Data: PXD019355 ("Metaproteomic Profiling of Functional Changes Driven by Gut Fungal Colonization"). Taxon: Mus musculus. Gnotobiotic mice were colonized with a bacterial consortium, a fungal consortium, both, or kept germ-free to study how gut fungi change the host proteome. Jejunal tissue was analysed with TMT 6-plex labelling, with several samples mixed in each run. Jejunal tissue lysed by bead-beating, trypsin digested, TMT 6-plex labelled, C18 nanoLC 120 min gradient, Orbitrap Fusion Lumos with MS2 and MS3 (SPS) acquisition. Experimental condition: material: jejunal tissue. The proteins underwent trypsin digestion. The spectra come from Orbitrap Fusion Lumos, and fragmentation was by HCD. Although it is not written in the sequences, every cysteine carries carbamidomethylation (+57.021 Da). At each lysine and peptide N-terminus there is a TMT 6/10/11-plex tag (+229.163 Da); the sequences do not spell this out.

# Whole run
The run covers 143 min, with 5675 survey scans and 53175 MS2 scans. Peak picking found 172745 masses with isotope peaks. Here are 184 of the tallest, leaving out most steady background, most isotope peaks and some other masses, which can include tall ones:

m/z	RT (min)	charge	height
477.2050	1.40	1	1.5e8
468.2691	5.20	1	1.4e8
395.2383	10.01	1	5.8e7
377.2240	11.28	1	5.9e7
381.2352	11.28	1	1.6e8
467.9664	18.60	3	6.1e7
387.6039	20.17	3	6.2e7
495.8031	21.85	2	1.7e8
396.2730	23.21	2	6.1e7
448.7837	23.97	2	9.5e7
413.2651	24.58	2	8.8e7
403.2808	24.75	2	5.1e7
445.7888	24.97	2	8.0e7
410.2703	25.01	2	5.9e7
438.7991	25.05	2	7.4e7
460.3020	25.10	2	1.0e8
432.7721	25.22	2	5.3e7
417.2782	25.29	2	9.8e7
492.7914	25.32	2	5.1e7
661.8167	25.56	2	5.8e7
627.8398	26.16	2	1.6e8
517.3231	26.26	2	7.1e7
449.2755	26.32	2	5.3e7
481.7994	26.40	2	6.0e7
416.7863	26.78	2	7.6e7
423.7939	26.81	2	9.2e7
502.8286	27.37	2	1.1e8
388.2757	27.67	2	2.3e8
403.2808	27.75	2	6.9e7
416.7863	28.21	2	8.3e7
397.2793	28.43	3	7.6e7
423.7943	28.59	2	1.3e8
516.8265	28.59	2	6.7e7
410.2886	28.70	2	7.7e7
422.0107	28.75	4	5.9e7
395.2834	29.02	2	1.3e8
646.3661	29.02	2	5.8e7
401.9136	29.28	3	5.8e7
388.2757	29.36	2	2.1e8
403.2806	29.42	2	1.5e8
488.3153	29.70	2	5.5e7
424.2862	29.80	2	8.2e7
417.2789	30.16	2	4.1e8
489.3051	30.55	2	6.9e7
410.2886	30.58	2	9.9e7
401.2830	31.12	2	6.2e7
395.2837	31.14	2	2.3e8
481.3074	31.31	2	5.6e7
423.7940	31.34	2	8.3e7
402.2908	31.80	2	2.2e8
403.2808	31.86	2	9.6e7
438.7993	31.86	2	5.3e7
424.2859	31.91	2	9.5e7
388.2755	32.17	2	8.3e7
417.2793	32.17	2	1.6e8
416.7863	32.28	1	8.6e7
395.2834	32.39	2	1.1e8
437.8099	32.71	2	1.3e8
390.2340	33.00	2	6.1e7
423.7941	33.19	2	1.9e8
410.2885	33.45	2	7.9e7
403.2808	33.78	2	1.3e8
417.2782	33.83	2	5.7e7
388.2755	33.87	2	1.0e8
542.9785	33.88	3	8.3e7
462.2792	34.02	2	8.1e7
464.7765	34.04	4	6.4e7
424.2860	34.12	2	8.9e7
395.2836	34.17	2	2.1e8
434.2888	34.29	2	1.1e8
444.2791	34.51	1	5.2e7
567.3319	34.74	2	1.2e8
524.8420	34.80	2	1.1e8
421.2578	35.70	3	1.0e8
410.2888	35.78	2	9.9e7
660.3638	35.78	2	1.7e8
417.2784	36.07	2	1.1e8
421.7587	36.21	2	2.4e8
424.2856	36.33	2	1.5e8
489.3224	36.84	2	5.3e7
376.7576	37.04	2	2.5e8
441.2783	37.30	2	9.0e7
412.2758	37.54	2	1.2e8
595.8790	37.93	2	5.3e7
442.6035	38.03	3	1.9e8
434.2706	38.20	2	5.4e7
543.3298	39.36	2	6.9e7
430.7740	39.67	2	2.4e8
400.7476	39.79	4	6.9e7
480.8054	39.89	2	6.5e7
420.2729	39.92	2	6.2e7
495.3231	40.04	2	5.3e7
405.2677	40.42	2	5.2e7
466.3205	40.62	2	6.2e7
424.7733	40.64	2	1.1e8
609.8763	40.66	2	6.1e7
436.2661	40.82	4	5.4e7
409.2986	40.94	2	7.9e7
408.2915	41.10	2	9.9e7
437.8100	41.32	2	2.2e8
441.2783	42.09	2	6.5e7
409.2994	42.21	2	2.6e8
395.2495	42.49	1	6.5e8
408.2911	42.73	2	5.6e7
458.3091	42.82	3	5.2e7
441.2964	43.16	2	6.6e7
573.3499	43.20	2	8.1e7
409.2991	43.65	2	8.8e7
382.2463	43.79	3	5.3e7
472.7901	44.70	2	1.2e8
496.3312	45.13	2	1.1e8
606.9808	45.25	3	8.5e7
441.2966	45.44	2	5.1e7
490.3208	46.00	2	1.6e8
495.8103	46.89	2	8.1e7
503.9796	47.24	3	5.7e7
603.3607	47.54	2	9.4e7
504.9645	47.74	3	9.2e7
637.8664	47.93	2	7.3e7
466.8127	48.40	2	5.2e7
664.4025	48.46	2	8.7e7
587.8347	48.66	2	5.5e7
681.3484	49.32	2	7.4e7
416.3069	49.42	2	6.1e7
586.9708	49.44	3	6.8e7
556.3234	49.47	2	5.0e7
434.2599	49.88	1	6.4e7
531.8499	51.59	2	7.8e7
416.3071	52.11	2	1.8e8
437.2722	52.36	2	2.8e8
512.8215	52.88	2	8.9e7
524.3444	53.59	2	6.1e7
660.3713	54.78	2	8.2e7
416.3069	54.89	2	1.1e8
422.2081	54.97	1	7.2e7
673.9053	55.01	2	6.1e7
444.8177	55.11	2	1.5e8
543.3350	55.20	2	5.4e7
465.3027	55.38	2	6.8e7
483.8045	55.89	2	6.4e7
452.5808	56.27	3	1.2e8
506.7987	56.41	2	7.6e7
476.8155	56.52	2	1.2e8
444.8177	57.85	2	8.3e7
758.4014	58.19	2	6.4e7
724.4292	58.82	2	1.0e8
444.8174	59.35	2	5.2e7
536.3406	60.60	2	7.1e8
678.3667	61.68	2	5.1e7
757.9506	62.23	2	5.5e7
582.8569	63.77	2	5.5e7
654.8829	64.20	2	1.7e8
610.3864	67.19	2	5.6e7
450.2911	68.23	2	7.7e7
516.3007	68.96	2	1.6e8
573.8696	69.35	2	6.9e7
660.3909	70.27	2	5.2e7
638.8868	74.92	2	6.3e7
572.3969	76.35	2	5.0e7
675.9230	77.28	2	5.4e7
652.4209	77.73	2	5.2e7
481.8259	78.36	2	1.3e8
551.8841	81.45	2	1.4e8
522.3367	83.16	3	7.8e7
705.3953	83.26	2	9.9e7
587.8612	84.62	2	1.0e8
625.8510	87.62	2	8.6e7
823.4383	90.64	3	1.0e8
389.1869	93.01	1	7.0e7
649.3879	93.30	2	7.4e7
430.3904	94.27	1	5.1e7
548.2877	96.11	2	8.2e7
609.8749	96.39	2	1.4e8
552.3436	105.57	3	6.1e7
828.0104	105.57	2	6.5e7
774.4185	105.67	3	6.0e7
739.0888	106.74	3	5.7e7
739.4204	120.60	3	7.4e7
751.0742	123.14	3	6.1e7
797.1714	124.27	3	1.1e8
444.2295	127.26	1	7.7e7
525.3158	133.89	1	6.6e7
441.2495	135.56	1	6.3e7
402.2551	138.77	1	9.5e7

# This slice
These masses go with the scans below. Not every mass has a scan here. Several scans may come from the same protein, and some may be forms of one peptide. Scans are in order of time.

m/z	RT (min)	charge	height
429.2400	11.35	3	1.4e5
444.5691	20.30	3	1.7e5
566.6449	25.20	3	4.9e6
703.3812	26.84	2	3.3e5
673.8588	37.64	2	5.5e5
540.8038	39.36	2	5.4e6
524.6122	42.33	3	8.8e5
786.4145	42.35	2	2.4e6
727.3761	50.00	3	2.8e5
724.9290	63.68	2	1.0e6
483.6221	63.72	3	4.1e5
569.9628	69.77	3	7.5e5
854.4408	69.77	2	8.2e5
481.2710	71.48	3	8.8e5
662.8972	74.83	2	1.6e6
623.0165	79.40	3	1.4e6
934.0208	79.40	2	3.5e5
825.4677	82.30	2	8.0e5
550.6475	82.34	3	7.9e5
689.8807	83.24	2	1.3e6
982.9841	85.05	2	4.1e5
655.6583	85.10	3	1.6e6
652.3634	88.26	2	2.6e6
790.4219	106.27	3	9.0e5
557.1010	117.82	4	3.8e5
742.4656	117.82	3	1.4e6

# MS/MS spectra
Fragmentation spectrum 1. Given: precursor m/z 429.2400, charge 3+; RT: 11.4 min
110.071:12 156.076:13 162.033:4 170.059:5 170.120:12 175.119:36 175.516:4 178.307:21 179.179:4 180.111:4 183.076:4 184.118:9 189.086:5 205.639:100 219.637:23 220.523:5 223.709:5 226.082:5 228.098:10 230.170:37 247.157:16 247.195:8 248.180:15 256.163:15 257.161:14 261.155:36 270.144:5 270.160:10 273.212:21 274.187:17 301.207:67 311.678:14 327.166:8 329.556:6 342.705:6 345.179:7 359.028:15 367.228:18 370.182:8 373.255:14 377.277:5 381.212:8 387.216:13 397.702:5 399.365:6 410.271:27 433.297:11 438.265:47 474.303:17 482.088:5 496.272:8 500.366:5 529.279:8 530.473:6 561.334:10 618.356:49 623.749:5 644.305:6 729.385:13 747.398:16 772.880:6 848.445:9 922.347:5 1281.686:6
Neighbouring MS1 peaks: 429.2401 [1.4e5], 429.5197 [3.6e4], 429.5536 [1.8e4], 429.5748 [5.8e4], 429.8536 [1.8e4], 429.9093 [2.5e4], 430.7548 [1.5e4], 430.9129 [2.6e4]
Fragment assignments:
| m/z | ion |
|---|---|
| 110.07 | Imm-H |
| 175.12 | y1 |
| 189.09 | internal ST |
| 219.64 | b2++ |
| 230.17 | whole tag |
| 257.16 | y2-NH3 |
| 261.16 | b3-H2O++ |
| 270.16 | b3++ |
| 273.21 | a1 |
| 274.19 | y2 |
| 301.21 | b1 |
| 345.18 | internal GSTV |
| 373.26 | y3 |
| 397.70 | b6-H2O++ |
| 410.27 | a2 |
| 438.27 | b2 |
| 474.30 | y4 |
| 561.33 | y5 |
| 618.36 | y6 |
| 729.39 | y7-H2O |
| 747.40 | y7 |
| 848.45 | y8 |
Rank 1: AHTEGSTVVR
Estimated confidence: very high
Source protein: Sucrase-isomaltase, intestinal (Mgam, A0A571BF69)

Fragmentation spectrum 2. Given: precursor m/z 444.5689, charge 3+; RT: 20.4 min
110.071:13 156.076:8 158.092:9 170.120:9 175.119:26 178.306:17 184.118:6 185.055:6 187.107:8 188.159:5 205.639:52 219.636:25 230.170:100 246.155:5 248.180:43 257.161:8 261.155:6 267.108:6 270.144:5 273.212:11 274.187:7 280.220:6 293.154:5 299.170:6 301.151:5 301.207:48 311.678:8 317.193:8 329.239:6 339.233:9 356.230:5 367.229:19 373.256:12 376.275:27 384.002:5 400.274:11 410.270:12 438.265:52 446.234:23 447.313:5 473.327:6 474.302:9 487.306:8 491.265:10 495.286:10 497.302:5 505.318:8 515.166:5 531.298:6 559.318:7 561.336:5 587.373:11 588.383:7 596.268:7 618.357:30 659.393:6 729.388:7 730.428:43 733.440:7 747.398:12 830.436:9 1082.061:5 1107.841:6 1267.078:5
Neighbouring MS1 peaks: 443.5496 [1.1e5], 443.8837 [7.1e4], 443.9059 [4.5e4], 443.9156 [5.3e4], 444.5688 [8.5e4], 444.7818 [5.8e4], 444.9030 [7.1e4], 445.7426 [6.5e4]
Fragment assignments:
| m/z | ion |
|---|---|
| 110.07 | Imm-H |
| 158.09 | y1-NH3 |
| 175.12 | y1 |
| 219.64 | b2++ |
| 230.17 | whole tag |
| 257.16 | y2-NH3 |
| 273.21 | a1 |
| 274.19 | y2 |
| 293.15 | b3++ |
| 301.21 | b1 |
| 356.23 | y3-NH3 |
| 373.26 | y3 |
| 410.27 | a2 |
| 438.27 | b2 |
| 474.30 | y4 |
| 561.34 | y5 |
| 618.36 | y6 |
| 729.39 | y7-H2O |
| 747.40 | y7 |
| 830.44 | y8-CH4SO |
Rank 1: AHM(+15.99)EGSTVVR
Estimated confidence: very high
Source protein: Sucrase-isomaltase, intestinal (Mgam, A0A571BF69)

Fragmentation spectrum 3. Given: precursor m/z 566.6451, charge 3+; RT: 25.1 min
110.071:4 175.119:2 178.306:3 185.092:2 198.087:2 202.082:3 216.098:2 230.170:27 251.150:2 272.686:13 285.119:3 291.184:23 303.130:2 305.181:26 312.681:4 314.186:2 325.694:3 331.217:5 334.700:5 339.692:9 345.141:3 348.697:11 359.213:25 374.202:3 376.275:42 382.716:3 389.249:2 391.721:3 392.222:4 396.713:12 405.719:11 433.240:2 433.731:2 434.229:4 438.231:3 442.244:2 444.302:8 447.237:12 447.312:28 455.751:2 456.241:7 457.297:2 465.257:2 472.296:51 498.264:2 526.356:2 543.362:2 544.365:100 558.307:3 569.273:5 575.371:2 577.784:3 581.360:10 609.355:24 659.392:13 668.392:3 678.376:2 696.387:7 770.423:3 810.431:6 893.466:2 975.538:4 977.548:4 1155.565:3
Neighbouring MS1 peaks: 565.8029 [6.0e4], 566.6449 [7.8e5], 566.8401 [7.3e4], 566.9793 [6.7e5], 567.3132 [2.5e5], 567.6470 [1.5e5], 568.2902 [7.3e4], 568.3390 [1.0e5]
Fragment assignments:
| m/z | ion |
|---|---|
| 110.07 | Imm-H |
| 198.09 | internal NT-H2O |
| 202.08 | internal SN |
| 216.10 | internal NT |
| 230.17 | whole tag |
| 251.15 | internal LH |
| 272.69 | y3++ |
| 285.12 | internal SNT-H2O |
| 303.13 | internal SNT |
| 305.18 | b3++ |
| 331.22 | a1 |
| 339.69 | b4-H2O++ |
| 345.14 | internal TQD |
| 348.70 | b4++ |
| 359.21 | b1 |
| 376.28 | y1 |
| 396.71 | b5-H2O++ |
| 405.72 | b5++ |
| 444.30 | a2 |
| 447.24 | b6-H2O++ |
| 447.31 | y2 |
| 456.24 | b6++ |
| 472.30 | b2 |
| 526.36 | y3-H2O |
| 544.37 | y3 |
| 569.27 | b8-NH3++ |
| 577.78 | b8++ |
| 581.36 | a3 |
| 609.36 | b3 |
| 659.39 | y4 |
| 668.39 | a4 |
| 678.38 | b4-H2O |
| 696.39 | b4 |
| 770.42 | y5-NH3 |
| 810.43 | b5 |
| 893.47 | b6-H2O |
Rank 1: ELHSNTQDPAK
Estimated confidence: very high
Source protein: Sucrase-isomaltase, intestinal (Mgam, A0A571BF69)

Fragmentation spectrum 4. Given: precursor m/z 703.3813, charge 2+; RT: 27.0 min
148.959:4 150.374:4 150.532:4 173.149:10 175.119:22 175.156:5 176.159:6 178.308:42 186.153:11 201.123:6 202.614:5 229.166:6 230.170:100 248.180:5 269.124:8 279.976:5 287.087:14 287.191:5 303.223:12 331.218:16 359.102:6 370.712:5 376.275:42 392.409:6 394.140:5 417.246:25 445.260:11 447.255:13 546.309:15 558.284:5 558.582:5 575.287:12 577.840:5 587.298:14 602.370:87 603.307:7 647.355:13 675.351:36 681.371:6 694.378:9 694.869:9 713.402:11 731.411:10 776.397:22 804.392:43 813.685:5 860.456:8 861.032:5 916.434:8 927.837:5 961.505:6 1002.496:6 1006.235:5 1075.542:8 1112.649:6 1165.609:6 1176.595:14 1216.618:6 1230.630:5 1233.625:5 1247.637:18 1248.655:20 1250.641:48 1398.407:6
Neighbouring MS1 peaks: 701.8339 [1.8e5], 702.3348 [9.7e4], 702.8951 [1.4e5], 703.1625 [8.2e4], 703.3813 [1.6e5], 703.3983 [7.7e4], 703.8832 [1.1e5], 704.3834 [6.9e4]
Fragment assignments:
| m/z | ion |
|---|---|
| 230.17 | whole tag |
| 303.22 | a1 |
| 331.22 | b1 |
| 376.28 | y1 |
| 445.26 | b2 |
| 546.31 | b3 |
| 602.37 | y3 |
| 647.36 | a4 |
| 675.35 | b4 |
| 694.38 | precursor-H2O++ |
| 694.87 | precursor-NH3++ |
| 713.40 | y4-H2O |
| 731.41 | y4 |
| 776.40 | a5 |
| 804.39 | b5 |
| 860.46 | y5 |
| 961.51 | y6 |
| 1075.54 | y7 |
Rank 1: TNTEEPEK
Estimated confidence: very high
Source protein: Sucrase-isomaltase, intestinal (Mgam, A0A571BF69)

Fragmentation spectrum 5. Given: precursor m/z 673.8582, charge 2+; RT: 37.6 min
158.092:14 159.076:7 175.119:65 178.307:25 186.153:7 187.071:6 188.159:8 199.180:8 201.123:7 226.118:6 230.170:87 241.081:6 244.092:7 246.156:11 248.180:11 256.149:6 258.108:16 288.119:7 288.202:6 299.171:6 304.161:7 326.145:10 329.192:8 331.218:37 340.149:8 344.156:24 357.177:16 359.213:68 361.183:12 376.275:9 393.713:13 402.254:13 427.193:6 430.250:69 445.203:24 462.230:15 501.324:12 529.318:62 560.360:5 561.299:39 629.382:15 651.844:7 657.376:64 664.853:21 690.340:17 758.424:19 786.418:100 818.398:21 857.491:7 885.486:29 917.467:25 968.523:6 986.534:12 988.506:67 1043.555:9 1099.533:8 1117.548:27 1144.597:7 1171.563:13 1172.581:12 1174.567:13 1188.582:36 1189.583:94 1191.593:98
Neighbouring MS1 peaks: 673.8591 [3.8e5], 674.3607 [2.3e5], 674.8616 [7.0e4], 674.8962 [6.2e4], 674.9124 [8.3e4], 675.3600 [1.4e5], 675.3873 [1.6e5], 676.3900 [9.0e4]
Fragment assignments:
| m/z | ion |
|---|---|
| 158.09 | y1-NH3 |
| 159.08 | internal TG |
| 175.12 | y1 |
| 187.07 | internal GE |
| 201.12 | internal VT |
| 230.17 | whole tag |
| 258.11 | internal QE |
| 288.12 | internal TGE |
| 299.17 | internal AVQ |
| 304.16 | y2 |
| 331.22 | a1 |
| 344.16 | y3-NH3 |
| 357.18 | internal VQE |
| 359.21 | b1 |
| 361.18 | y3 |
| 402.25 | a2 |
| 430.25 | b2 |
| 445.20 | y4-NH3 |
| 462.23 | y4 |
| 501.32 | a3 |
| 529.32 | b3 |
| 561.30 | y5 |
| 629.38 | a4 |
| 657.38 | b4 |
| 664.85 | precursor-H2O++ |
| 690.34 | y6 |
| 758.42 | a5 |
| 786.42 | b5 |
| 818.40 | y7 |
| 857.49 | a6 |
| 885.49 | b6 |
| 917.47 | y8 |
| 968.52 | b7-H2O |
| 986.53 | b7 |
| 988.51 | y9 |
| 1043.56 | b8 |
Rank 1: EAVQEVTGER
Estimated confidence: very high
Source protein: Sucrase-isomaltase, intestinal (Mgam, A0A571BF69)

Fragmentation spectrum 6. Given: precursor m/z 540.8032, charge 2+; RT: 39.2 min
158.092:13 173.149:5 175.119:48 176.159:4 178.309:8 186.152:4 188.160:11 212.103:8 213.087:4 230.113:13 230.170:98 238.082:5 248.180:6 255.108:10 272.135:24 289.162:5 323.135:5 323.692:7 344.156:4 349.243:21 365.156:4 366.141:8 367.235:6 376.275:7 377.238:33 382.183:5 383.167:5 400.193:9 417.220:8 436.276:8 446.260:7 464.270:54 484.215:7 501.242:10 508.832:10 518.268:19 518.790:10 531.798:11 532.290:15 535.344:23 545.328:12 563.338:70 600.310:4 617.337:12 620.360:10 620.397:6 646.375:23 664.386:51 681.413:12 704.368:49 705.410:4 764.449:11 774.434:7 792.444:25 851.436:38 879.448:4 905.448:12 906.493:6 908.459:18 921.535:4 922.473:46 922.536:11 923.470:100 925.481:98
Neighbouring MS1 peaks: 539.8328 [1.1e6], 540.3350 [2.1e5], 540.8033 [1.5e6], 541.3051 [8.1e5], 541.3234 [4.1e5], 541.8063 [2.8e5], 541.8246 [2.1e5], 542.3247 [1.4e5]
Fragment assignments:
| m/z | ion |
|---|---|
| 158.09 | y1-NH3 |
| 175.12 | y1 |
| 212.10 | internal TQ-H2O |
| 230.11 | internal TQ |
| 230.17 | whole tag |
| 272.14 | y2-NH3 |
| 289.16 | y2 |
| 344.16 | internal TQN |
| 349.24 | a1 |
| 377.24 | b1 |
| 400.19 | y3-NH3 |
| 417.22 | y3 |
| 436.28 | a2 |
| 446.26 | b2-H2O |
| 464.27 | b2 |
| 501.24 | y4-NH3 |
| 518.27 | y4 |
| 531.80 | precursor-H2O++ |
| 532.29 | precursor-NH3++ |
| 535.34 | a3 |
| 545.33 | b3-H2O |
| 563.34 | b3 |
| 600.31 | y5-NH3 |
| 617.34 | y5 |
| 646.38 | b4-H2O |
| 664.39 | b4 |
| 704.37 | y6 |
| 764.45 | a5 |
| 774.43 | b5-H2O |
| 792.44 | b5 |
| 906.49 | b6 |
Rank 1: FSVTQNR
Estimated confidence: very high
Source protein: Sucrase-isomaltase, intestinal (Mgam, A0A571BF69)

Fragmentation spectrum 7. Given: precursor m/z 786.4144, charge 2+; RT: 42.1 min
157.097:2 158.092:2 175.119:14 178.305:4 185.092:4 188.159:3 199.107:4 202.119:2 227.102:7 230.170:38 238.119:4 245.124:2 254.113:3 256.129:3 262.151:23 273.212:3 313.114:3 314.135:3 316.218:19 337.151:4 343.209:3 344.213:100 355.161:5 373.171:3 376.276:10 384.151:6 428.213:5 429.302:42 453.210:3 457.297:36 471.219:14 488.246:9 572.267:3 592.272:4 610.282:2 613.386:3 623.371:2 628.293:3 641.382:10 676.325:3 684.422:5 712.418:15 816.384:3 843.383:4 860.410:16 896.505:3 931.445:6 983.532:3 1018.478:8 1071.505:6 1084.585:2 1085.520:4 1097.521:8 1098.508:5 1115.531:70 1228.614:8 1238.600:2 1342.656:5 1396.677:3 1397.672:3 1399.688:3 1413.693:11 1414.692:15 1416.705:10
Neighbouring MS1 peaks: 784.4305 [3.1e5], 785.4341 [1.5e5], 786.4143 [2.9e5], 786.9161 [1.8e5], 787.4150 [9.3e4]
Fragment assignments:
| m/z | ion |
|---|---|
| 157.10 | internal PS-CO |
| 158.09 | y1-NH3 |
| 175.12 | y1 |
| 185.09 | internal PS |
| 199.11 | internal TP |
| 227.10 | internal PE |
| 230.17 | whole tag |
| 238.12 | internal PSA-H2O |
| 245.12 | y2-NH3 |
| 256.13 | internal PSA |
| 262.15 | y2 |
| 314.14 | internal PES |
| 316.22 | a1 |
| 344.21 | b1 |
| 373.17 | internal PSST |
| 429.30 | a2 |
| 457.30 | b2 |
| 471.22 | y4-NH3 |
| 488.25 | y4 |
| 572.27 | y5-NH3 |
| 613.39 | a4 |
| 623.37 | b4-H2O |
| 641.38 | b4 |
| 676.33 | y6 |
| 684.42 | a5 |
| 712.42 | b5 |
| 843.38 | y8-NH3 |
| 860.41 | y8 |
| 896.51 | b7 |
| 931.45 | y9 |
| 983.53 | b8 |
| 1018.48 | y10 |
| 1084.59 | b9 |
| 1097.52 | y11-H2O |
| 1098.51 | y11-NH3 |
| 1115.53 | y11 |
| 1228.61 | y12 |
Rank 1: NIPSAPSSTPESR
Estimated confidence: very high
Source protein: Sucrase-isomaltase, intestinal (Mgam, A0A571BF69)

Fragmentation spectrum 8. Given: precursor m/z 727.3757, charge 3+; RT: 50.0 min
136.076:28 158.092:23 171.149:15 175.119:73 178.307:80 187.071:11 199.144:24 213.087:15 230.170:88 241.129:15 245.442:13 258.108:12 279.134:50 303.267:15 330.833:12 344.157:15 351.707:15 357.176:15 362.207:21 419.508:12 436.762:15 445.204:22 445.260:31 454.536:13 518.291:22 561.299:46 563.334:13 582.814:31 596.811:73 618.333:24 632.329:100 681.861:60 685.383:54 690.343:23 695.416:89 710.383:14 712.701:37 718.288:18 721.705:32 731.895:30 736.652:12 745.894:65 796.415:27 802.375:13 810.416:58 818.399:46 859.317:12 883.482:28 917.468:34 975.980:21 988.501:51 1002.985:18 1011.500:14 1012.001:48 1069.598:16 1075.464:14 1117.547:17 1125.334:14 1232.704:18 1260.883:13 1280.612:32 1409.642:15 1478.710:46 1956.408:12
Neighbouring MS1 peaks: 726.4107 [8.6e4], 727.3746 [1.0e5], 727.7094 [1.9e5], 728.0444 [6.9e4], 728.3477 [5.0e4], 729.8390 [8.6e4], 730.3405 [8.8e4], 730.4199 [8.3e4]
Against scan 5, the neutral mass is about 833.40 Da heavier. Recurring here: scan 5's y1, y5, y6, y7, y8 and y9.
Fragment assignments:
| m/z | ion |
|---|---|
| 136.08 | Imm-Y |
| 158.09 | y1-NH3 |
| 175.12 | y1 |
| 187.07 | internal GE |
| 230.17 | whole tag |
| 258.11 | internal QE |
| 344.16 | y3-NH3 |
| 351.71 | b4++ |
| 357.18 | internal VQE |
| 445.20 | y4-NH3 |
| 445.26 | b2 |
| 561.30 | y5 |
| 596.81 | b8++ |
| 632.33 | b9++ |
| 681.86 | b10++ |
| 685.38 | b4-NH3 |
| 690.34 | y6 |
| 721.71 | precursor-NH3+++ |
| 745.89 | b11++ |
| 810.42 | b12++ |
| 818.40 | y7 |
| 883.48 | b6-NH3 |
| 917.47 | y8 |
| 988.50 | y9 |
| 1117.55 | y10 |
| 1280.61 | y11 |
| 1478.71 | y13 |
Rank 1: SQTRPTYEAVQEVTGER
Estimated confidence: very high
Source protein: Sucrase-isomaltase, intestinal (Mgam, A0A571BF69)

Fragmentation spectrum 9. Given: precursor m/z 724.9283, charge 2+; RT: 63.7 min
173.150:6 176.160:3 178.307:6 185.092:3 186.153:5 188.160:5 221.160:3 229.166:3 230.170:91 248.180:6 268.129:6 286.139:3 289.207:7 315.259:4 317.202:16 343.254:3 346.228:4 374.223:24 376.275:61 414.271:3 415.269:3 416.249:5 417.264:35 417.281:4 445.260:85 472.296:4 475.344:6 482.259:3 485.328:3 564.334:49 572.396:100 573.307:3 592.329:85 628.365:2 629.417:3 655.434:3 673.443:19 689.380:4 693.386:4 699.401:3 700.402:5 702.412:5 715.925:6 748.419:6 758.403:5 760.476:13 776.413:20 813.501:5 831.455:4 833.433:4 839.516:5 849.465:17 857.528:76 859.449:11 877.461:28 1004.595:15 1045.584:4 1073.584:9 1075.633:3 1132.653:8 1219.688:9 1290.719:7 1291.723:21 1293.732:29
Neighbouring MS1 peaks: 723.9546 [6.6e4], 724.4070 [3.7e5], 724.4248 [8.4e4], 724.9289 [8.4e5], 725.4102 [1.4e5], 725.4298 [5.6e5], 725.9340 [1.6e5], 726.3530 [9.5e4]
Fragment assignments:
| m/z | ion |
|---|---|
| 185.09 | internal PS |
| 230.17 | whole tag |
| 268.13 | internal PST-H2O |
| 286.14 | internal PST |
| 289.21 | a1 |
| 317.20 | b1 |
| 346.23 | a2 |
| 374.22 | b2 |
| 376.28 | y1 |
| 417.26 | a3 |
| 445.26 | b3 |
| 475.34 | y2 |
| 482.26 | internal PSTPV |
| 564.33 | a4 |
| 572.40 | y3 |
| 592.33 | b4 |
| 655.43 | y4-H2O |
| 673.44 | y4 |
| 689.38 | b5 |
| 715.93 | precursor-H2O++ |
| 748.42 | a6 |
| 758.40 | b6-H2O |
| 760.48 | y5 |
| 776.41 | b6 |
| 839.52 | y6-H2O |
| 849.47 | a7 |
| 857.53 | y6 |
| 859.45 | b7-H2O |
| 877.46 | b7 |
| 1004.60 | y7 |
| 1045.58 | a9 |
| 1073.58 | b9 |
| 1075.63 | y8 |
| 1132.65 | y9 |
Rank 1: SGAFPSTPVK
Estimated confidence: very high
Source protein: Sucrase-isomaltase, intestinal (Mgam, A0A571BF69)

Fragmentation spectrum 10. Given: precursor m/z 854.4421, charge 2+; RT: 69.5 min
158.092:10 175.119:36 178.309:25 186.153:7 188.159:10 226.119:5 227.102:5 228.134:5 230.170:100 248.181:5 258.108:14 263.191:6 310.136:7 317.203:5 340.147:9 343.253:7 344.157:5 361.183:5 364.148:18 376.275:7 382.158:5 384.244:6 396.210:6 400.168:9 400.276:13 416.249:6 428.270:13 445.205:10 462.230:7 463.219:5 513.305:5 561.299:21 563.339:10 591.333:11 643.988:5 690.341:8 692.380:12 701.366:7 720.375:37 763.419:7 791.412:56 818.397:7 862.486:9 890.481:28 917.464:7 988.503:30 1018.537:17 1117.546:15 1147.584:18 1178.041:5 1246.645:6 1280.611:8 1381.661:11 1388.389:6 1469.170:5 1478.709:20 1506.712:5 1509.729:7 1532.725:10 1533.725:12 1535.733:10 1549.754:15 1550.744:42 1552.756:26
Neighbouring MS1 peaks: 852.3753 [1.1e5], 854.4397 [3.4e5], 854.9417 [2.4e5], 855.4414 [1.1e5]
Against scan 5, the neutral mass is about 361.17 Da heavier. Shared peaks include that scan's y1, y3, y4, y5, y6, y7, y8 and y9. Moved by the same mass: scan 5's b1 to 720.38 (b4 here), b2 to 791.41 (b5 here), b3 to 890.48 (b6 here), b4 to 1018.54 (b7 here), b5 to 1147.58 (b8 here).
Fragment assignments:
| m/z | ion |
|---|---|
| 158.09 | y1-NH3 |
| 175.12 | y1 |
| 228.13 | internal VQ |
| 230.17 | whole tag |
| 258.11 | internal QE |
| 344.16 | y3-NH3 |
| 361.18 | y3 |
| 364.15 | internal YEA |
| 400.28 | a2 |
| 428.27 | b2 |
| 445.21 | y4-NH3 |
| 462.23 | y4 |
| 463.22 | internal YEAV |
| 561.30 | y5 |
| 563.34 | a3 |
| 591.33 | b3 |
| 690.34 | y6 |
| 692.38 | a4 |
| 720.38 | b4 |
| 763.42 | a5 |
| 791.41 | b5 |
| 818.40 | y7 |
| 862.49 | a6 |
| 890.48 | b6 |
| 917.46 | y8 |
| 988.50 | y9 |
| 1018.54 | b7 |
| 1117.55 | y10 |
| 1147.58 | b8 |
| 1246.65 | b9 |
| 1280.61 | y11 |
| 1381.66 | y12 |
Rank 1: PTYEAVQEVTGER
Estimated confidence: very high
Source protein: Sucrase-isomaltase, intestinal (Mgam, A0A571BF69)

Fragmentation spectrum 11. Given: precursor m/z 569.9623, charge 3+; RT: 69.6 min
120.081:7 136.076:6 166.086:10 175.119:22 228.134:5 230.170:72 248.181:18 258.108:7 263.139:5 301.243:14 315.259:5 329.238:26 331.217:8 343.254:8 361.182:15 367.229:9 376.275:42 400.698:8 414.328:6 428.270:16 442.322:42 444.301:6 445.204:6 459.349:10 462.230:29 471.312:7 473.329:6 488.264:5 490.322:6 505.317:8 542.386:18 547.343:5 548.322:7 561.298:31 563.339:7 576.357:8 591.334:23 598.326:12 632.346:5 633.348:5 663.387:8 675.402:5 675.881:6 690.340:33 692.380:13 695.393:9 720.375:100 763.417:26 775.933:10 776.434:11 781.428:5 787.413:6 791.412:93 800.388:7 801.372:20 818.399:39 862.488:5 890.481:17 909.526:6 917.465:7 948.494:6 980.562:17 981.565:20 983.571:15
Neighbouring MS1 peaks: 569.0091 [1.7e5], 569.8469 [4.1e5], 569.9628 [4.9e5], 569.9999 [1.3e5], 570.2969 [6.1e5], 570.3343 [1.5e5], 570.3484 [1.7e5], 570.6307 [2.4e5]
Same neutral mass as scan 10, in a different charge state and at about the same time. Shared peaks include scan 10's b6, y1, y3, y4, y5, y6, y7 and y8.
Fragment assignments:
| m/z | ion |
|---|---|
| 136.08 | Imm-Y |
| 175.12 | y1 |
| 228.13 | internal VQ |
| 230.17 | whole tag |
| 258.11 | internal QE |
| 361.18 | y3 |
| 400.70 | y7-H2O++ |
| 428.27 | b2 |
| 445.20 | y4-NH3 |
| 462.23 | y4 |
| 561.30 | y5 |
| 563.34 | a3 |
| 591.33 | b3 |
| 690.34 | y6 |
| 692.38 | a4 |
| 720.38 | b4 |
| 763.42 | a5 |
| 791.41 | b5 |
| 800.39 | y7-H2O |
| 801.37 | y7-NH3 |
| 818.40 | y7 |
| 862.49 | a6 |
| 890.48 | b6 |
| 917.47 | y8 |
Rank 1: PTYEAVQEVTGER
Estimated confidence: very high
Source protein: Sucrase-isomaltase, intestinal (Mgam, A0A571BF69)

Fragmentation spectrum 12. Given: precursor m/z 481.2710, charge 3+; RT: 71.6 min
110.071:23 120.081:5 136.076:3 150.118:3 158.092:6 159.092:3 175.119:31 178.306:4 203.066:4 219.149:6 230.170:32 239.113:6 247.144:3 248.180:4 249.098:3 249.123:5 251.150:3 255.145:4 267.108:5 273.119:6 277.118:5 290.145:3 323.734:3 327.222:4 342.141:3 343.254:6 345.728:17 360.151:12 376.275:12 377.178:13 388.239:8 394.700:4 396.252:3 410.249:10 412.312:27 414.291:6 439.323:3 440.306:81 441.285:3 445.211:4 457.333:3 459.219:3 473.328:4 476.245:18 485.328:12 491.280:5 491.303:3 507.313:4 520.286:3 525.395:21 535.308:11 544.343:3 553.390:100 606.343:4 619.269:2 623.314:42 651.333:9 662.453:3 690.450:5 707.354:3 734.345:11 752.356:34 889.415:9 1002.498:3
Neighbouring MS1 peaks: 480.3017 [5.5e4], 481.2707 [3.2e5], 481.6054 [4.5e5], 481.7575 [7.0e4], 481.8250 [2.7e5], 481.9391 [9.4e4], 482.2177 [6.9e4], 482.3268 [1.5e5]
Fragment assignments:
| m/z | ion |
|---|---|
| 110.07 | Imm-H |
| 120.08 | Imm-F |
| 158.09 | y1-NH3 |
| 175.12 | y1 |
| 203.07 | internal SD |
| 219.15 | internal FV-CO |
| 230.17 | whole tag |
| 239.11 | internal HE-CO |
| 247.14 | internal FV |
| 249.10 | internal HE-H2O |
| 249.12 | internal EF-CO |
| 251.15 | internal LH |
| 267.11 | internal HE |
| 273.12 | y2-NH3 |
| 277.12 | internal EF |
| 290.15 | y2 |
| 327.22 | b1 |
| 345.73 | b4++ |
| 360.15 | y3-NH3 |
| 377.18 | y3 |
| 410.25 | b5++ |
| 412.31 | a2 |
| 440.31 | b2 |
| 445.21 | y7++ |
| 459.22 | y4-NH3 |
| 476.25 | y4 |
| 525.40 | a3 |
| 553.39 | b3 |
| 623.31 | y5 |
| 662.45 | a4 |
| 690.45 | b4 |
| 734.35 | y6-H2O |
| 752.36 | y6 |
| 889.42 | y7 |
| 1002.50 | y8 |
Rank 1: PLLHEFVSDR
Estimated confidence: very high
Source protein: Sucrase-isomaltase, intestinal (Mgam, A0A571BF69)

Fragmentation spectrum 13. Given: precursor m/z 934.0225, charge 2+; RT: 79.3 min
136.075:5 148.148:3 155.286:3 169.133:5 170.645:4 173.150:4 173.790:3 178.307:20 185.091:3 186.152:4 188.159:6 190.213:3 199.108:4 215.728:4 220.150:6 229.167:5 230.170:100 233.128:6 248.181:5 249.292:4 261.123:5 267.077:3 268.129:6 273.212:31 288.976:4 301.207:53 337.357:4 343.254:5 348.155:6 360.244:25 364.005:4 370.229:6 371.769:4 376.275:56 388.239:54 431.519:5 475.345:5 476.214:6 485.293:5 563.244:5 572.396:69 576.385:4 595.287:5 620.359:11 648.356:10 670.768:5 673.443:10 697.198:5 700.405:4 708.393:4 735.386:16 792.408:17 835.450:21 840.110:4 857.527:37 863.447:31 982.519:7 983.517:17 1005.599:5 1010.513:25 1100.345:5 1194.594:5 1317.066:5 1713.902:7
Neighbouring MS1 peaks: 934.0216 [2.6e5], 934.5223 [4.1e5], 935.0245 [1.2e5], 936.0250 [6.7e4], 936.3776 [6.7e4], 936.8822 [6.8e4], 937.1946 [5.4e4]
Relative to scan 9, the neutral mass is about 418.19 Da heavier. Recurring here: scan 9's y1, y2, y3, y4 and y6. Shifted by that mass: scan 9's b1 to 735.39 (b5 here), b2 to 792.41 (b6 here), b3 to 863.45 (b7 here), b4 to 1010.51 (b8 here), b6 to 1194.59 (b10 here).
Fragment assignments:
| m/z | ion |
|---|---|
| 136.08 | Imm-Y |
| 185.09 | internal SP |
| 199.11 | internal TP |
| 230.17 | whole tag |
| 233.13 | internal PY-CO |
| 261.12 | internal PY |
| 273.21 | a1 |
| 301.21 | b1 |
| 348.16 | internal SPY |
| 360.24 | a2 |
| 370.23 | b2-H2O |
| 376.28 | y1 |
| 388.24 | b2 |
| 475.35 | y2 |
| 476.21 | internal PYSGA |
| 485.29 | b3 |
| 572.40 | y3 |
| 620.36 | a4 |
| 648.36 | b4 |
| 673.44 | y4 |
| 735.39 | b5 |
| 792.41 | b6 |
| 835.45 | a7 |
| 857.53 | y6 |
| 863.45 | b7 |
| 982.52 | a8 |
| 1010.51 | b8 |
| 1194.59 | b10 |
Rank 1: ASPYSGAFPSTPVK
Estimated confidence: very high
Source protein: Sucrase-isomaltase, intestinal (Mgam, A0A571BF69)

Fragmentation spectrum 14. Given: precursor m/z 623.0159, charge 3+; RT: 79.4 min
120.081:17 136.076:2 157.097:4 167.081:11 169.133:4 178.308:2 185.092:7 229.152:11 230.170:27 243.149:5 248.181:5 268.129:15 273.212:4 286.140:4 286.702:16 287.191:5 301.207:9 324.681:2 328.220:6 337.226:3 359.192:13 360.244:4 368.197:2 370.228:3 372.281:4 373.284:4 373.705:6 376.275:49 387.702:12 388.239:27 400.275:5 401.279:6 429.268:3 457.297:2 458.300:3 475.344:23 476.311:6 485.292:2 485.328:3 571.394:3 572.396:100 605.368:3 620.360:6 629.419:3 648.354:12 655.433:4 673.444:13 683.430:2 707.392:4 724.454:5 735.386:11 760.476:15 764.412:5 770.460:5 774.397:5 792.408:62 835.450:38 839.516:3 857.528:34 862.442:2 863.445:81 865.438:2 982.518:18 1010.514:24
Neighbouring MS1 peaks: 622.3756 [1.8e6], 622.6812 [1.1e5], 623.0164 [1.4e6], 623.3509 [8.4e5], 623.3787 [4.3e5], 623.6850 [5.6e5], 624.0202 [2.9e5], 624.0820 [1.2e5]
Same neutral mass as scan 13, in a different charge state and at about the same time. The peaks in common include that scan's b6, b7, b8, y1, y2, y3, y4 and y6.
Fragment assignments:
| m/z | ion |
|---|---|
| 120.08 | Imm-F |
| 136.08 | Imm-Y |
| 157.10 | internal SP-CO |
| 167.08 | internal SP-H2O |
| 185.09 | internal SP |
| 230.17 | whole tag |
| 268.13 | internal PST-H2O |
| 273.21 | a1 |
| 286.14 | internal PST |
| 286.70 | y3++ |
| 301.21 | b1 |
| 328.22 | y4-H2O++ |
| 337.23 | y4++ |
| 360.24 | a2 |
| 370.23 | b2-H2O |
| 376.28 | y1 |
| 388.24 | b2 |
| 429.27 | y6++ |
| 457.30 | a3 |
| 475.34 | y2 |
| 485.29 | b3 |
| 572.40 | y3 |
| 620.36 | a4 |
| 648.35 | b4 |
| 655.43 | y4-H2O |
| 673.44 | y4 |
| 707.39 | a5 |
| 735.39 | b5 |
| 760.48 | y5 |
| 764.41 | a6 |
| 774.40 | b6-H2O |
| 792.41 | b6 |
| 835.45 | a7 |
| 839.52 | y6-H2O |
| 857.53 | y6 |
| 863.45 | b7 |
| 982.52 | a8 |
| 1010.51 | b8 |
Rank 1: ASPYSGAFPSTPVK
Estimated confidence: very high
Source protein: Sucrase-isomaltase, intestinal (Mgam, A0A571BF69)

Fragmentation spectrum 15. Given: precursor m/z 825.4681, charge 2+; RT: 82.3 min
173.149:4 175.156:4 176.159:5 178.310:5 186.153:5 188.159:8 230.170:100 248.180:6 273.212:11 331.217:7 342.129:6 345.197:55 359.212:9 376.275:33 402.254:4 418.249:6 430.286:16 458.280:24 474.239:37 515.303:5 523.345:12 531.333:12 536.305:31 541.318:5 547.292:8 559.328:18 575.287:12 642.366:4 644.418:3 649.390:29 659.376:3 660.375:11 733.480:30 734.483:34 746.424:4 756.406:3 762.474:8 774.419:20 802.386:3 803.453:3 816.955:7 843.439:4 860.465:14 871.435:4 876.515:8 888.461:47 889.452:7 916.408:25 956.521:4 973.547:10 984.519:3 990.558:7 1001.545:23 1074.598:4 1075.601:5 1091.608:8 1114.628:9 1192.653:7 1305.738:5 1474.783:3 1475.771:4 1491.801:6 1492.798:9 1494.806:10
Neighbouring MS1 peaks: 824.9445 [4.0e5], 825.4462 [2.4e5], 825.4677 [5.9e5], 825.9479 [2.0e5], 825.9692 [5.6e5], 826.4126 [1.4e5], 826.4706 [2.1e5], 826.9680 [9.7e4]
Fragment assignments:
| m/z | ion |
|---|---|
| 230.17 | whole tag |
| 345.20 | b1 |
| 376.28 | y1 |
| 430.29 | a2 |
| 458.28 | b2 |
| 531.33 | a3 |
| 536.31 | y2 |
| 541.32 | b3-H2O |
| 559.33 | b3 |
| 642.37 | b4-H2O |
| 649.39 | y3 |
| 660.38 | b4 |
| 746.42 | a5 |
| 756.41 | b5-H2O |
| 762.47 | y4 |
| 774.42 | b5 |
| 816.96 | precursor-NH3++ |
| 860.47 | a6 |
| 871.44 | b6-NH3 |
| 876.52 | y5 |
| 888.46 | b6 |
| 973.55 | a7 |
| 984.52 | b7-NH3 |
| 990.56 | y6 |
| 1001.55 | b7 |
| 1091.61 | y7 |
| 1114.63 | b8 |
| 1192.65 | y8 |
| 1305.74 | y9 |
Rank 1: DLTTNNILCK
Estimated confidence: very high
Source protein: Sucrase-isomaltase, intestinal (Mgam, A0A571BF69)
Likely interfering peptide: EDTPEDPLFK (2+, m/z 824.94): b2 474.24, y2 523.35, b3 575.29, y4 733.48, b6 916.41, y7 1074.60

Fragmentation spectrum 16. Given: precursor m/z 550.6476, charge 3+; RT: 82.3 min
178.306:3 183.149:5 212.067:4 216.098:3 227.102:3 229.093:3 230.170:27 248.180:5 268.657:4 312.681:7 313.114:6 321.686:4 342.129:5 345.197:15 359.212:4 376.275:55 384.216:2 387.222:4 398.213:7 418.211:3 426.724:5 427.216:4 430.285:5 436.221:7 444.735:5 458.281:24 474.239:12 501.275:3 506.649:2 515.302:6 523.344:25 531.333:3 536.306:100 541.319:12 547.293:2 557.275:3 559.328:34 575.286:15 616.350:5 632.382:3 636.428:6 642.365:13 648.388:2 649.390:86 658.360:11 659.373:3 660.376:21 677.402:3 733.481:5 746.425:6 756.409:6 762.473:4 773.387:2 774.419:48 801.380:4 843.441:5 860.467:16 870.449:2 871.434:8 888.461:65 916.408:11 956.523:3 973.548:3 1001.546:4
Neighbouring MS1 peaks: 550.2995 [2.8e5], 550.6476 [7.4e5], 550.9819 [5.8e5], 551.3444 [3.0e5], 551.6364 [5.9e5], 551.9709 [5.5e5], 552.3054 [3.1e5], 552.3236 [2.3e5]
The same neutral mass as scan 15, at another charge and at about the same time. Shared peaks include that scan's b4, b5, b6, b7, y1, y2, y3 and y4.
Fragment assignments:
| m/z | ion |
|---|---|
| 216.10 | internal TN |
| 229.09 | internal NN |
| 230.17 | whole tag |
| 268.66 | y2++ |
| 345.20 | b1 |
| 376.28 | y1 |
| 430.29 | a2 |
| 458.28 | b2 |
| 531.33 | a3 |
| 536.31 | y2 |
| 541.32 | b3-H2O |
| 559.33 | b3 |
| 632.38 | a4 |
| 642.37 | b4-H2O |
| 649.39 | y3 |
| 660.38 | b4 |
| 746.43 | a5 |
| 756.41 | b5-H2O |
| 762.47 | y4 |
| 774.42 | b5 |
| 860.47 | a6 |
| 870.45 | b6-H2O |
| 871.43 | b6-NH3 |
| 888.46 | b6 |
| 973.55 | a7 |
| 1001.55 | b7 |
Rank 1: DLTTNNILCK
Estimated confidence: very high
Source protein: Sucrase-isomaltase, intestinal (Mgam, A0A571BF69)

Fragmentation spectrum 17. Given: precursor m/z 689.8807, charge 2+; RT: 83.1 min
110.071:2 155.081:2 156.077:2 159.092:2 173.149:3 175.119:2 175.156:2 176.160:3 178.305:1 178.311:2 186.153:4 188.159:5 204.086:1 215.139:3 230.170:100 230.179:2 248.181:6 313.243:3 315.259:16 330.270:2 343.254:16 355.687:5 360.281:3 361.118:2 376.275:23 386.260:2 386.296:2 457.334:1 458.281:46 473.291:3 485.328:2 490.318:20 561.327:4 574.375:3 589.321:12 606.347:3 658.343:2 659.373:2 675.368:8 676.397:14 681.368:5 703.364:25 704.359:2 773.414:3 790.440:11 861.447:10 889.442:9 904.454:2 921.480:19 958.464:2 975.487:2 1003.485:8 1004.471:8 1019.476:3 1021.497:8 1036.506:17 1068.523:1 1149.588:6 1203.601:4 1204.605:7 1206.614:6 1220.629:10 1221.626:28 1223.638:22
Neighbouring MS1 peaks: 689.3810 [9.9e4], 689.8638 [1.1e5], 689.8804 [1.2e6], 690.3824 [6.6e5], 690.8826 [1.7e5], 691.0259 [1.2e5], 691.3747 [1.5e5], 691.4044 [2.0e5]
Fragment assignments:
| m/z | ion |
|---|---|
| 159.09 | Imm-W |
| 230.17 | whole tag |
| 315.26 | a1 |
| 343.25 | b1 |
| 361.12 | internal DMN |
| 376.28 | y1 |
| 458.28 | b2 |
| 473.29 | y2-NH3 |
| 490.32 | y2 |
| 561.33 | a3 |
| 589.32 | b3 |
| 659.37 | y3-NH3 |
| 675.37 | a4 |
| 676.40 | y3 |
| 681.37 | precursor-NH3++ |
| 703.36 | b4 |
| 773.41 | y4-NH3 |
| 790.44 | y4 |
| 861.45 | a5 |
| 889.44 | b5 |
| 904.45 | y5-NH3 |
| 921.48 | y5 |
| 975.49 | a6 |
| 1003.49 | b6 |
| 1019.48 | y6-NH3 |
| 1036.51 | y6 |
Rank 1: IDMNWNK
Estimated confidence: very high
Source protein: Sucrase-isomaltase, intestinal (Mgam, A0A571BF69)

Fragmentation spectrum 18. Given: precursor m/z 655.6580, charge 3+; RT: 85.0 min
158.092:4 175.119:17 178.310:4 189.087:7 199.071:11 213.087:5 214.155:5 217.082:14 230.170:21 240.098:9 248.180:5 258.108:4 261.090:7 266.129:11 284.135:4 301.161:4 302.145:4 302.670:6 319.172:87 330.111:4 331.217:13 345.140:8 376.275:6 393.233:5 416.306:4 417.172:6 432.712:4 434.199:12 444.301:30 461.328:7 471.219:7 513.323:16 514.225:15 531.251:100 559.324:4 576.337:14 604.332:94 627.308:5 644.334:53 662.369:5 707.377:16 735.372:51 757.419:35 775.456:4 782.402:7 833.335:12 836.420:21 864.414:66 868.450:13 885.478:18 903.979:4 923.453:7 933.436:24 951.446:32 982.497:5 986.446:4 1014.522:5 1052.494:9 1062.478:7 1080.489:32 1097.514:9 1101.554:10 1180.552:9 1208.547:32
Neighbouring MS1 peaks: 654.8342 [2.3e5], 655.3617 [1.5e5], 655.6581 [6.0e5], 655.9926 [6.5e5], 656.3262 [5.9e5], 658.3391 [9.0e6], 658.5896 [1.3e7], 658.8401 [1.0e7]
Fragment assignments:
| m/z | ion |
|---|---|
| 158.09 | y1-NH3 |
| 175.12 | y1 |
| 189.09 | internal ES-CO |
| 199.07 | internal ES-H2O |
| 213.09 | internal PD |
| 217.08 | internal ES |
| 230.17 | whole tag |
| 240.10 | internal EQ-H2O |
| 258.11 | internal EQ |
| 261.09 | internal ME |
| 266.13 | y5++ |
| 301.16 | y3-H2O |
| 302.15 | y3-NH3 |
| 319.17 | y3 |
| 331.22 | b1 |
| 345.14 | internal SEQ |
| 416.31 | a2 |
| 417.17 | y4-NH3 |
| 434.20 | y4 |
| 444.30 | b2 |
| 514.23 | y5-NH3 |
| 531.25 | y5 |
| 576.34 | a3 |
| 604.33 | b3 |
| 627.31 | y6-NH3 |
| 644.33 | y6 |
| 707.38 | a4 |
| 735.37 | b4 |
| 757.42 | y7 |
| 836.42 | a5 |
| 864.41 | b5 |
| 868.45 | y8-NH3 |
| 885.48 | y8 |
| 923.45 | a6 |
| 933.44 | b6-H2O |
| 951.45 | b6 |
| 1014.52 | y9 |
| 1052.49 | a7 |
| 1062.48 | b7-H2O |
| 1080.49 | b7 |
| 1101.55 | y10 |
| 1180.55 | a8 |
| 1208.55 | b8 |
Rank 1: TLCMESEQILPDGSR
Estimated confidence: very high
Source protein: Sucrase-isomaltase, intestinal (Mgam, A0A571BF69)

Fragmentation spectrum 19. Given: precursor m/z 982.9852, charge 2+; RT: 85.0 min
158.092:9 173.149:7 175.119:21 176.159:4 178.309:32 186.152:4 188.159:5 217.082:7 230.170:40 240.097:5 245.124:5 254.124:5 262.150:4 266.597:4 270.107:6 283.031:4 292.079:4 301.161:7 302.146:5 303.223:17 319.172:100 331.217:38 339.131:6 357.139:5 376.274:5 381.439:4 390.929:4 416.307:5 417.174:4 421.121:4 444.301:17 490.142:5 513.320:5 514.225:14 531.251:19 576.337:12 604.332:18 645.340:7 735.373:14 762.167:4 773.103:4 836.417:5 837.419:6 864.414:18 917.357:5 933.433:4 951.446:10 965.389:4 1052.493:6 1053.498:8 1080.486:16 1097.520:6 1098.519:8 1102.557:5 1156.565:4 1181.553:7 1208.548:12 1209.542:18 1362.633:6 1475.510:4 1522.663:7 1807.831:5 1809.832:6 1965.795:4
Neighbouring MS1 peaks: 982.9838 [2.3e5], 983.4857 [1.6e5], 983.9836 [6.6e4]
The same neutral mass as scan 18, at another charge and at about the same time. Shared peaks include scan 18's b4, b5, b6, b7, b8, y1, y3 and y5.
Fragment assignments:
| m/z | ion |
|---|---|
| 158.09 | y1-NH3 |
| 175.12 | y1 |
| 217.08 | internal ES |
| 230.17 | whole tag |
| 245.12 | y2-NH3 |
| 262.15 | y2 |
| 270.11 | internal PDG |
| 292.08 | internal CM |
| 301.16 | y3-H2O |
| 302.15 | y3-NH3 |
| 303.22 | a1 |
| 319.17 | y3 |
| 331.22 | b1 |
| 357.14 | internal PDGS |
| 416.31 | a2 |
| 417.17 | y4-NH3 |
| 421.12 | internal CME |
| 444.30 | b2 |
| 514.23 | y5-NH3 |
| 531.25 | y5 |
| 576.34 | a3 |
| 604.33 | b3 |
| 735.37 | b4 |
| 836.42 | a5 |
| 864.41 | b5 |
| 933.43 | b6-H2O |
| 951.45 | b6 |
| 1052.49 | a7 |
| 1053.50 | a7 M+1 |
| 1080.49 | b7 |
| 1208.55 | b8 |
Rank 1: TLCMESEQILPDGSR
Estimated confidence: very high
Source protein: Sucrase-isomaltase, intestinal (Mgam, A0A571BF69)

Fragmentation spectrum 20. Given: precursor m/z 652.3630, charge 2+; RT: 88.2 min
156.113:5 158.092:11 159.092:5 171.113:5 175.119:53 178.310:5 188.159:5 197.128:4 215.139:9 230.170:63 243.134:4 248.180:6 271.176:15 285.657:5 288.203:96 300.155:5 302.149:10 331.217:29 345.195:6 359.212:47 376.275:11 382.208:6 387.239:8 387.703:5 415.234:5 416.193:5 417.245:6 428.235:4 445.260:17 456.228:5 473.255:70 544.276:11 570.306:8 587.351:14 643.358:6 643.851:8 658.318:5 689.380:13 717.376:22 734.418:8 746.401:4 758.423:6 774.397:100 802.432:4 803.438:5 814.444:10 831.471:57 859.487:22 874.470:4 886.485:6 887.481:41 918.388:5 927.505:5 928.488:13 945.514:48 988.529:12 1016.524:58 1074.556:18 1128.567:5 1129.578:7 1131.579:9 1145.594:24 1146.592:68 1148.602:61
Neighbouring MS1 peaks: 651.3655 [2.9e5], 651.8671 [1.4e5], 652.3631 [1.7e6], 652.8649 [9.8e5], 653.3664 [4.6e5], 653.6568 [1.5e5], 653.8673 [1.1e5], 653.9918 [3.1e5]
Fragment assignments:
| m/z | ion |
|---|---|
| 158.09 | y1-NH3 |
| 171.11 | internal GI |
| 175.12 | y1 |
| 215.14 | internal IE-CO |
| 230.17 | whole tag |
| 243.13 | internal IE |
| 271.18 | y2-NH3 |
| 288.20 | y2 |
| 300.16 | internal GIE |
| 302.15 | internal PFG |
| 331.22 | a1 |
| 359.21 | b1 |
| 415.23 | internal PFGI |
| 416.19 | internal NPFG |
| 417.25 | y3 |
| 445.26 | a2 |
| 456.23 | b2-NH3 |
| 473.26 | b2 |
| 544.28 | internal PFGIE |
| 570.31 | b3 |
| 587.35 | y5 |
| 643.36 | precursor-H2O++ |
| 643.85 | precursor-NH3++ |
| 689.38 | a4 |
| 717.38 | b4 |
| 734.42 | y6 |
| 746.40 | a5 |
| 774.40 | b5 |
| 814.44 | y7-NH3 |
| 831.47 | y7 |
| 859.49 | a6 |
| 887.48 | b6 |
| 927.51 | y8-H2O |
| 928.49 | y8-NH3 |
| 945.51 | y8 |
| 988.53 | a7 |
| 1016.52 | b7 |
Rank 1: ENPFGIEIR
Estimated confidence: very high
Source protein: Sucrase-isomaltase, intestinal (Mgam, A0A571BF69)

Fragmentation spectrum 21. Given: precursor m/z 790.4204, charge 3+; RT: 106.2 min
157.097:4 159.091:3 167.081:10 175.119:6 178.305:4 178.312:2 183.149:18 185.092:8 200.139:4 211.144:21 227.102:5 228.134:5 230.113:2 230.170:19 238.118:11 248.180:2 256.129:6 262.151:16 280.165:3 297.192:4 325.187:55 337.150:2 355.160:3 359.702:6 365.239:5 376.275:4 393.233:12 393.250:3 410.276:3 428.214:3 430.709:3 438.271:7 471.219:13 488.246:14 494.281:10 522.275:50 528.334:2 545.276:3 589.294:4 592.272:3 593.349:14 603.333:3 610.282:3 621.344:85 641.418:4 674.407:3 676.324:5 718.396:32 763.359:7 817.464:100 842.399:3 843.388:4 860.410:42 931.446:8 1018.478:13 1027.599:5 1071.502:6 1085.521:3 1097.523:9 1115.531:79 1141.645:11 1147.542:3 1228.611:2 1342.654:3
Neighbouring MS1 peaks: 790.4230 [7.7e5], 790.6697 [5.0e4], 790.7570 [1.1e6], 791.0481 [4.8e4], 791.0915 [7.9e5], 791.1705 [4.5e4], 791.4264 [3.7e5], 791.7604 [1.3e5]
Relative to scan 7, this peptide measures about 797.43 Da heavier. Shared peaks include scan 7's y2, y4, y6, y8, y9, y10, y11 and y12. Shifted by that mass: scan 7's b1 to 1141.65 (b8 here).
Fragment assignments:
| m/z | ion |
|---|---|
| 157.10 | internal PS-CO |
| 167.08 | internal PS-H2O |
| 175.12 | y1 |
| 183.15 | internal PL-CO |
| 185.09 | internal PS |
| 200.14 | internal LN-CO |
| 211.14 | internal PL |
| 227.10 | internal PE |
| 228.13 | internal LN |
| 230.17 | whole tag |
| 238.12 | internal PSA-H2O |
| 256.13 | internal PSA |
| 262.15 | y2 |
| 325.19 | internal PLN |
| 365.24 | a1 |
| 393.23 | b1 |
| 393.25 | internal VPVP |
| 430.71 | y8++ |
| 438.27 | internal PLNI |
| 471.22 | y4-NH3 |
| 488.25 | y4 |
| 494.28 | a2 |
| 522.28 | b2 |
| 589.29 | y5 |
| 593.35 | a3 |
| 603.33 | b3-H2O |
| 621.34 | b3 |
| 676.32 | y6 |
| 718.40 | b4 |
| 763.36 | y7 |
| 817.46 | b5 |
| 842.40 | y8-H2O |
| 843.39 | y8-NH3 |
| 860.41 | y8 |
| 931.45 | y9 |
| 1018.48 | y10 |
| 1027.60 | b7 |
| 1097.52 | y11-H2O |
| 1115.53 | y11 |
| 1141.65 | b8 |
| 1228.61 | y12 |
| 1342.65 | y13 |
Rank 1: YEVPVPLNIPSAPSSTPESR
Estimated confidence: very high
Source protein: Sucrase-isomaltase, intestinal (Mgam, A0A571BF69)

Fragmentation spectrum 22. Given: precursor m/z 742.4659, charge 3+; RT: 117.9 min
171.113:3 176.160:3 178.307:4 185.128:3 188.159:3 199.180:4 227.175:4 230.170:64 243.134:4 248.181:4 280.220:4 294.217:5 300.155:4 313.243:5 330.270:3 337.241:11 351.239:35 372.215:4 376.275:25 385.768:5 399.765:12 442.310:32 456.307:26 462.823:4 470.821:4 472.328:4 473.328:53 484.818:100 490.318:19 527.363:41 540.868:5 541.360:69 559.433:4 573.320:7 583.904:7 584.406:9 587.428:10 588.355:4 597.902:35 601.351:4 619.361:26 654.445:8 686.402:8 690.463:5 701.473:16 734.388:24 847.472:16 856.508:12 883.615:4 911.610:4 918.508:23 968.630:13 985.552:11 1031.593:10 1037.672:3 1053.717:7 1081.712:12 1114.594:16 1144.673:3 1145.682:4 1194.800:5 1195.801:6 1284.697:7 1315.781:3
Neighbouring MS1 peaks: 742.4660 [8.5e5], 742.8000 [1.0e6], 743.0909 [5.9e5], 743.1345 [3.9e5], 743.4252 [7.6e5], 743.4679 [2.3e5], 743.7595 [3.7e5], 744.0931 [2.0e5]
Fragment assignments:
| m/z | ion |
|---|---|
| 171.11 | internal LG |
| 185.13 | internal IA |
| 199.18 | internal LL-CO |
| 227.18 | internal LL |
| 230.17 | whole tag |
| 294.22 | b1++ |
| 300.16 | internal ALD |
| 351.24 | b2++ |
| 376.28 | y1 |
| 399.77 | b3++ |
| 456.31 | b4++ |
| 484.82 | b5++ |
| 490.32 | y2 |
| 541.36 | b6++ |
| 559.43 | a1 |
| 587.43 | b1 |
| 597.90 | b7++ |
| 601.35 | y3-H2O |
| 619.36 | y3 |
| 654.45 | b8++ |
| 701.47 | b2 |
| 734.39 | y4 |
| 847.47 | y5 |
| 883.62 | a4 |
| 911.61 | b4 |
| 918.51 | y6 |
| 968.63 | b5 |
| 1031.59 | y7 |
| 1053.72 | a6 |
| 1081.71 | b6 |
| 1144.67 | y8 |
| 1194.80 | b7 |
| 1195.80 | b7 M+1 |
Rank 1: KNPLGLLIALDENK
Estimated confidence: very high
Source protein: Sucrase-isomaltase, intestinal (Mgam, A0A571BF69)

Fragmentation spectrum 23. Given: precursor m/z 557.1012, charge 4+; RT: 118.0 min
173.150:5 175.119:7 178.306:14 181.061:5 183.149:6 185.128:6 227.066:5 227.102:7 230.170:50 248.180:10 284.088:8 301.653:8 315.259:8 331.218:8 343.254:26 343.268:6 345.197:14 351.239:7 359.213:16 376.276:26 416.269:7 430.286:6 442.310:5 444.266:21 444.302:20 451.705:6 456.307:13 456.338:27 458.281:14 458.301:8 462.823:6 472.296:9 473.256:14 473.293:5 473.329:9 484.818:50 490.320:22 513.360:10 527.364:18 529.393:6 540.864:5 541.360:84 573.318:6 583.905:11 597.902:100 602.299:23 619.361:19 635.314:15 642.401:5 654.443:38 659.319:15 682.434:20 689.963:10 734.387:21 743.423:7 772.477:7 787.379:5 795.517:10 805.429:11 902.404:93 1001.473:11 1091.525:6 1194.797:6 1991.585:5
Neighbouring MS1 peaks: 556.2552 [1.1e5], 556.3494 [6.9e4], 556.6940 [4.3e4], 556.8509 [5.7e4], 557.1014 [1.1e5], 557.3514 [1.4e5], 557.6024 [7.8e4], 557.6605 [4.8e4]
The same neutral mass as scan 22, at another charge and at about the same time. The peaks in common include scan 22's b6++, b7, b7++, b8++, y1, y2, y3 and y4.
Fragment assignments:
| m/z | ion |
|---|---|
| 230.17 | whole tag |
| 351.24 | b2++ |
| 376.28 | y1 |
| 456.31 | b4++ |
| 473.29 | y2-NH3 |
| 484.82 | b5++ |
| 490.32 | y2 |
| 541.36 | b6++ |
| 597.90 | b7++ |
| 619.36 | y3 |
| 654.44 | b8++ |
| 689.96 | b9++ |
| 734.39 | y4 |
| 1194.80 | b7 |
Rank 1: KNPLGLLIALDENK
Estimated confidence: very high
Source protein: Sucrase-isomaltase, intestinal (Mgam, A0A571BF69)

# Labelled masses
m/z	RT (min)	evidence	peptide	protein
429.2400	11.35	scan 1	AHTEGSTVVR	Mgam
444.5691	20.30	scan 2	AHM(+15.99)EGSTVVR	Mgam
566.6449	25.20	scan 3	ELHSNTQDPAK	Mgam
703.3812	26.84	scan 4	TNTEEPEK	Mgam
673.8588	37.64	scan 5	EAVQEVTGER	Mgam
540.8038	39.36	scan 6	FSVTQNR	Mgam
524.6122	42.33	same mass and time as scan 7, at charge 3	NIPSAPSSTPESR	Mgam
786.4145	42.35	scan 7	NIPSAPSSTPESR	Mgam
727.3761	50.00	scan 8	SQTRPTYEAVQEVTGER	Mgam
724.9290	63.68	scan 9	SGAFPSTPVK	Mgam
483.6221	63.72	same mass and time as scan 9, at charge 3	SGAFPSTPVK	Mgam
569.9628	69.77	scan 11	PTYEAVQEVTGER	Mgam
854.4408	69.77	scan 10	PTYEAVQEVTGER	Mgam
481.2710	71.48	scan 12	PLLHEFVSDR	Mgam
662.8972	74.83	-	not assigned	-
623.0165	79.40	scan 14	ASPYSGAFPSTPVK	Mgam
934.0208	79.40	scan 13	ASPYSGAFPSTPVK	Mgam
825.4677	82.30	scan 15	DLTTNNILCK	Mgam
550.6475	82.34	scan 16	DLTTNNILCK	Mgam
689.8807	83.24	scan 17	IDMNWNK	Mgam
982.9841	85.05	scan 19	TLCMESEQILPDGSR	Mgam
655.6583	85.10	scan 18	TLCMESEQILPDGSR	Mgam
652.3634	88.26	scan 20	ENPFGIEIR	Mgam
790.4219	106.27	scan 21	YEVPVPLNIPSAPSSTPESR	Mgam
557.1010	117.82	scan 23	KNPLGLLIALDENK	Mgam
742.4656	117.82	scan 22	KNPLGLLIALDENK	Mgam

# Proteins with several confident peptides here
- Scans 1, 2, 3, 4, 5, 6, 7, 8, 9, 10, 11, 12, 13, 14, 15, 16, 17, 18, 19, 20, 21, 22 and 23: 18 peptides of Sucrase-isomaltase, intestinal (Mgam, A0A571BF69). These scans cover residues 2272-2279, 2357-2373, 2495-2514, 2600-2613, 2628-2644, 2786-2799, 2825-2844, 2852-2860, 2907-2913, 3163-3173, 3224-3238 and 3389-3398 of its 3616 residues.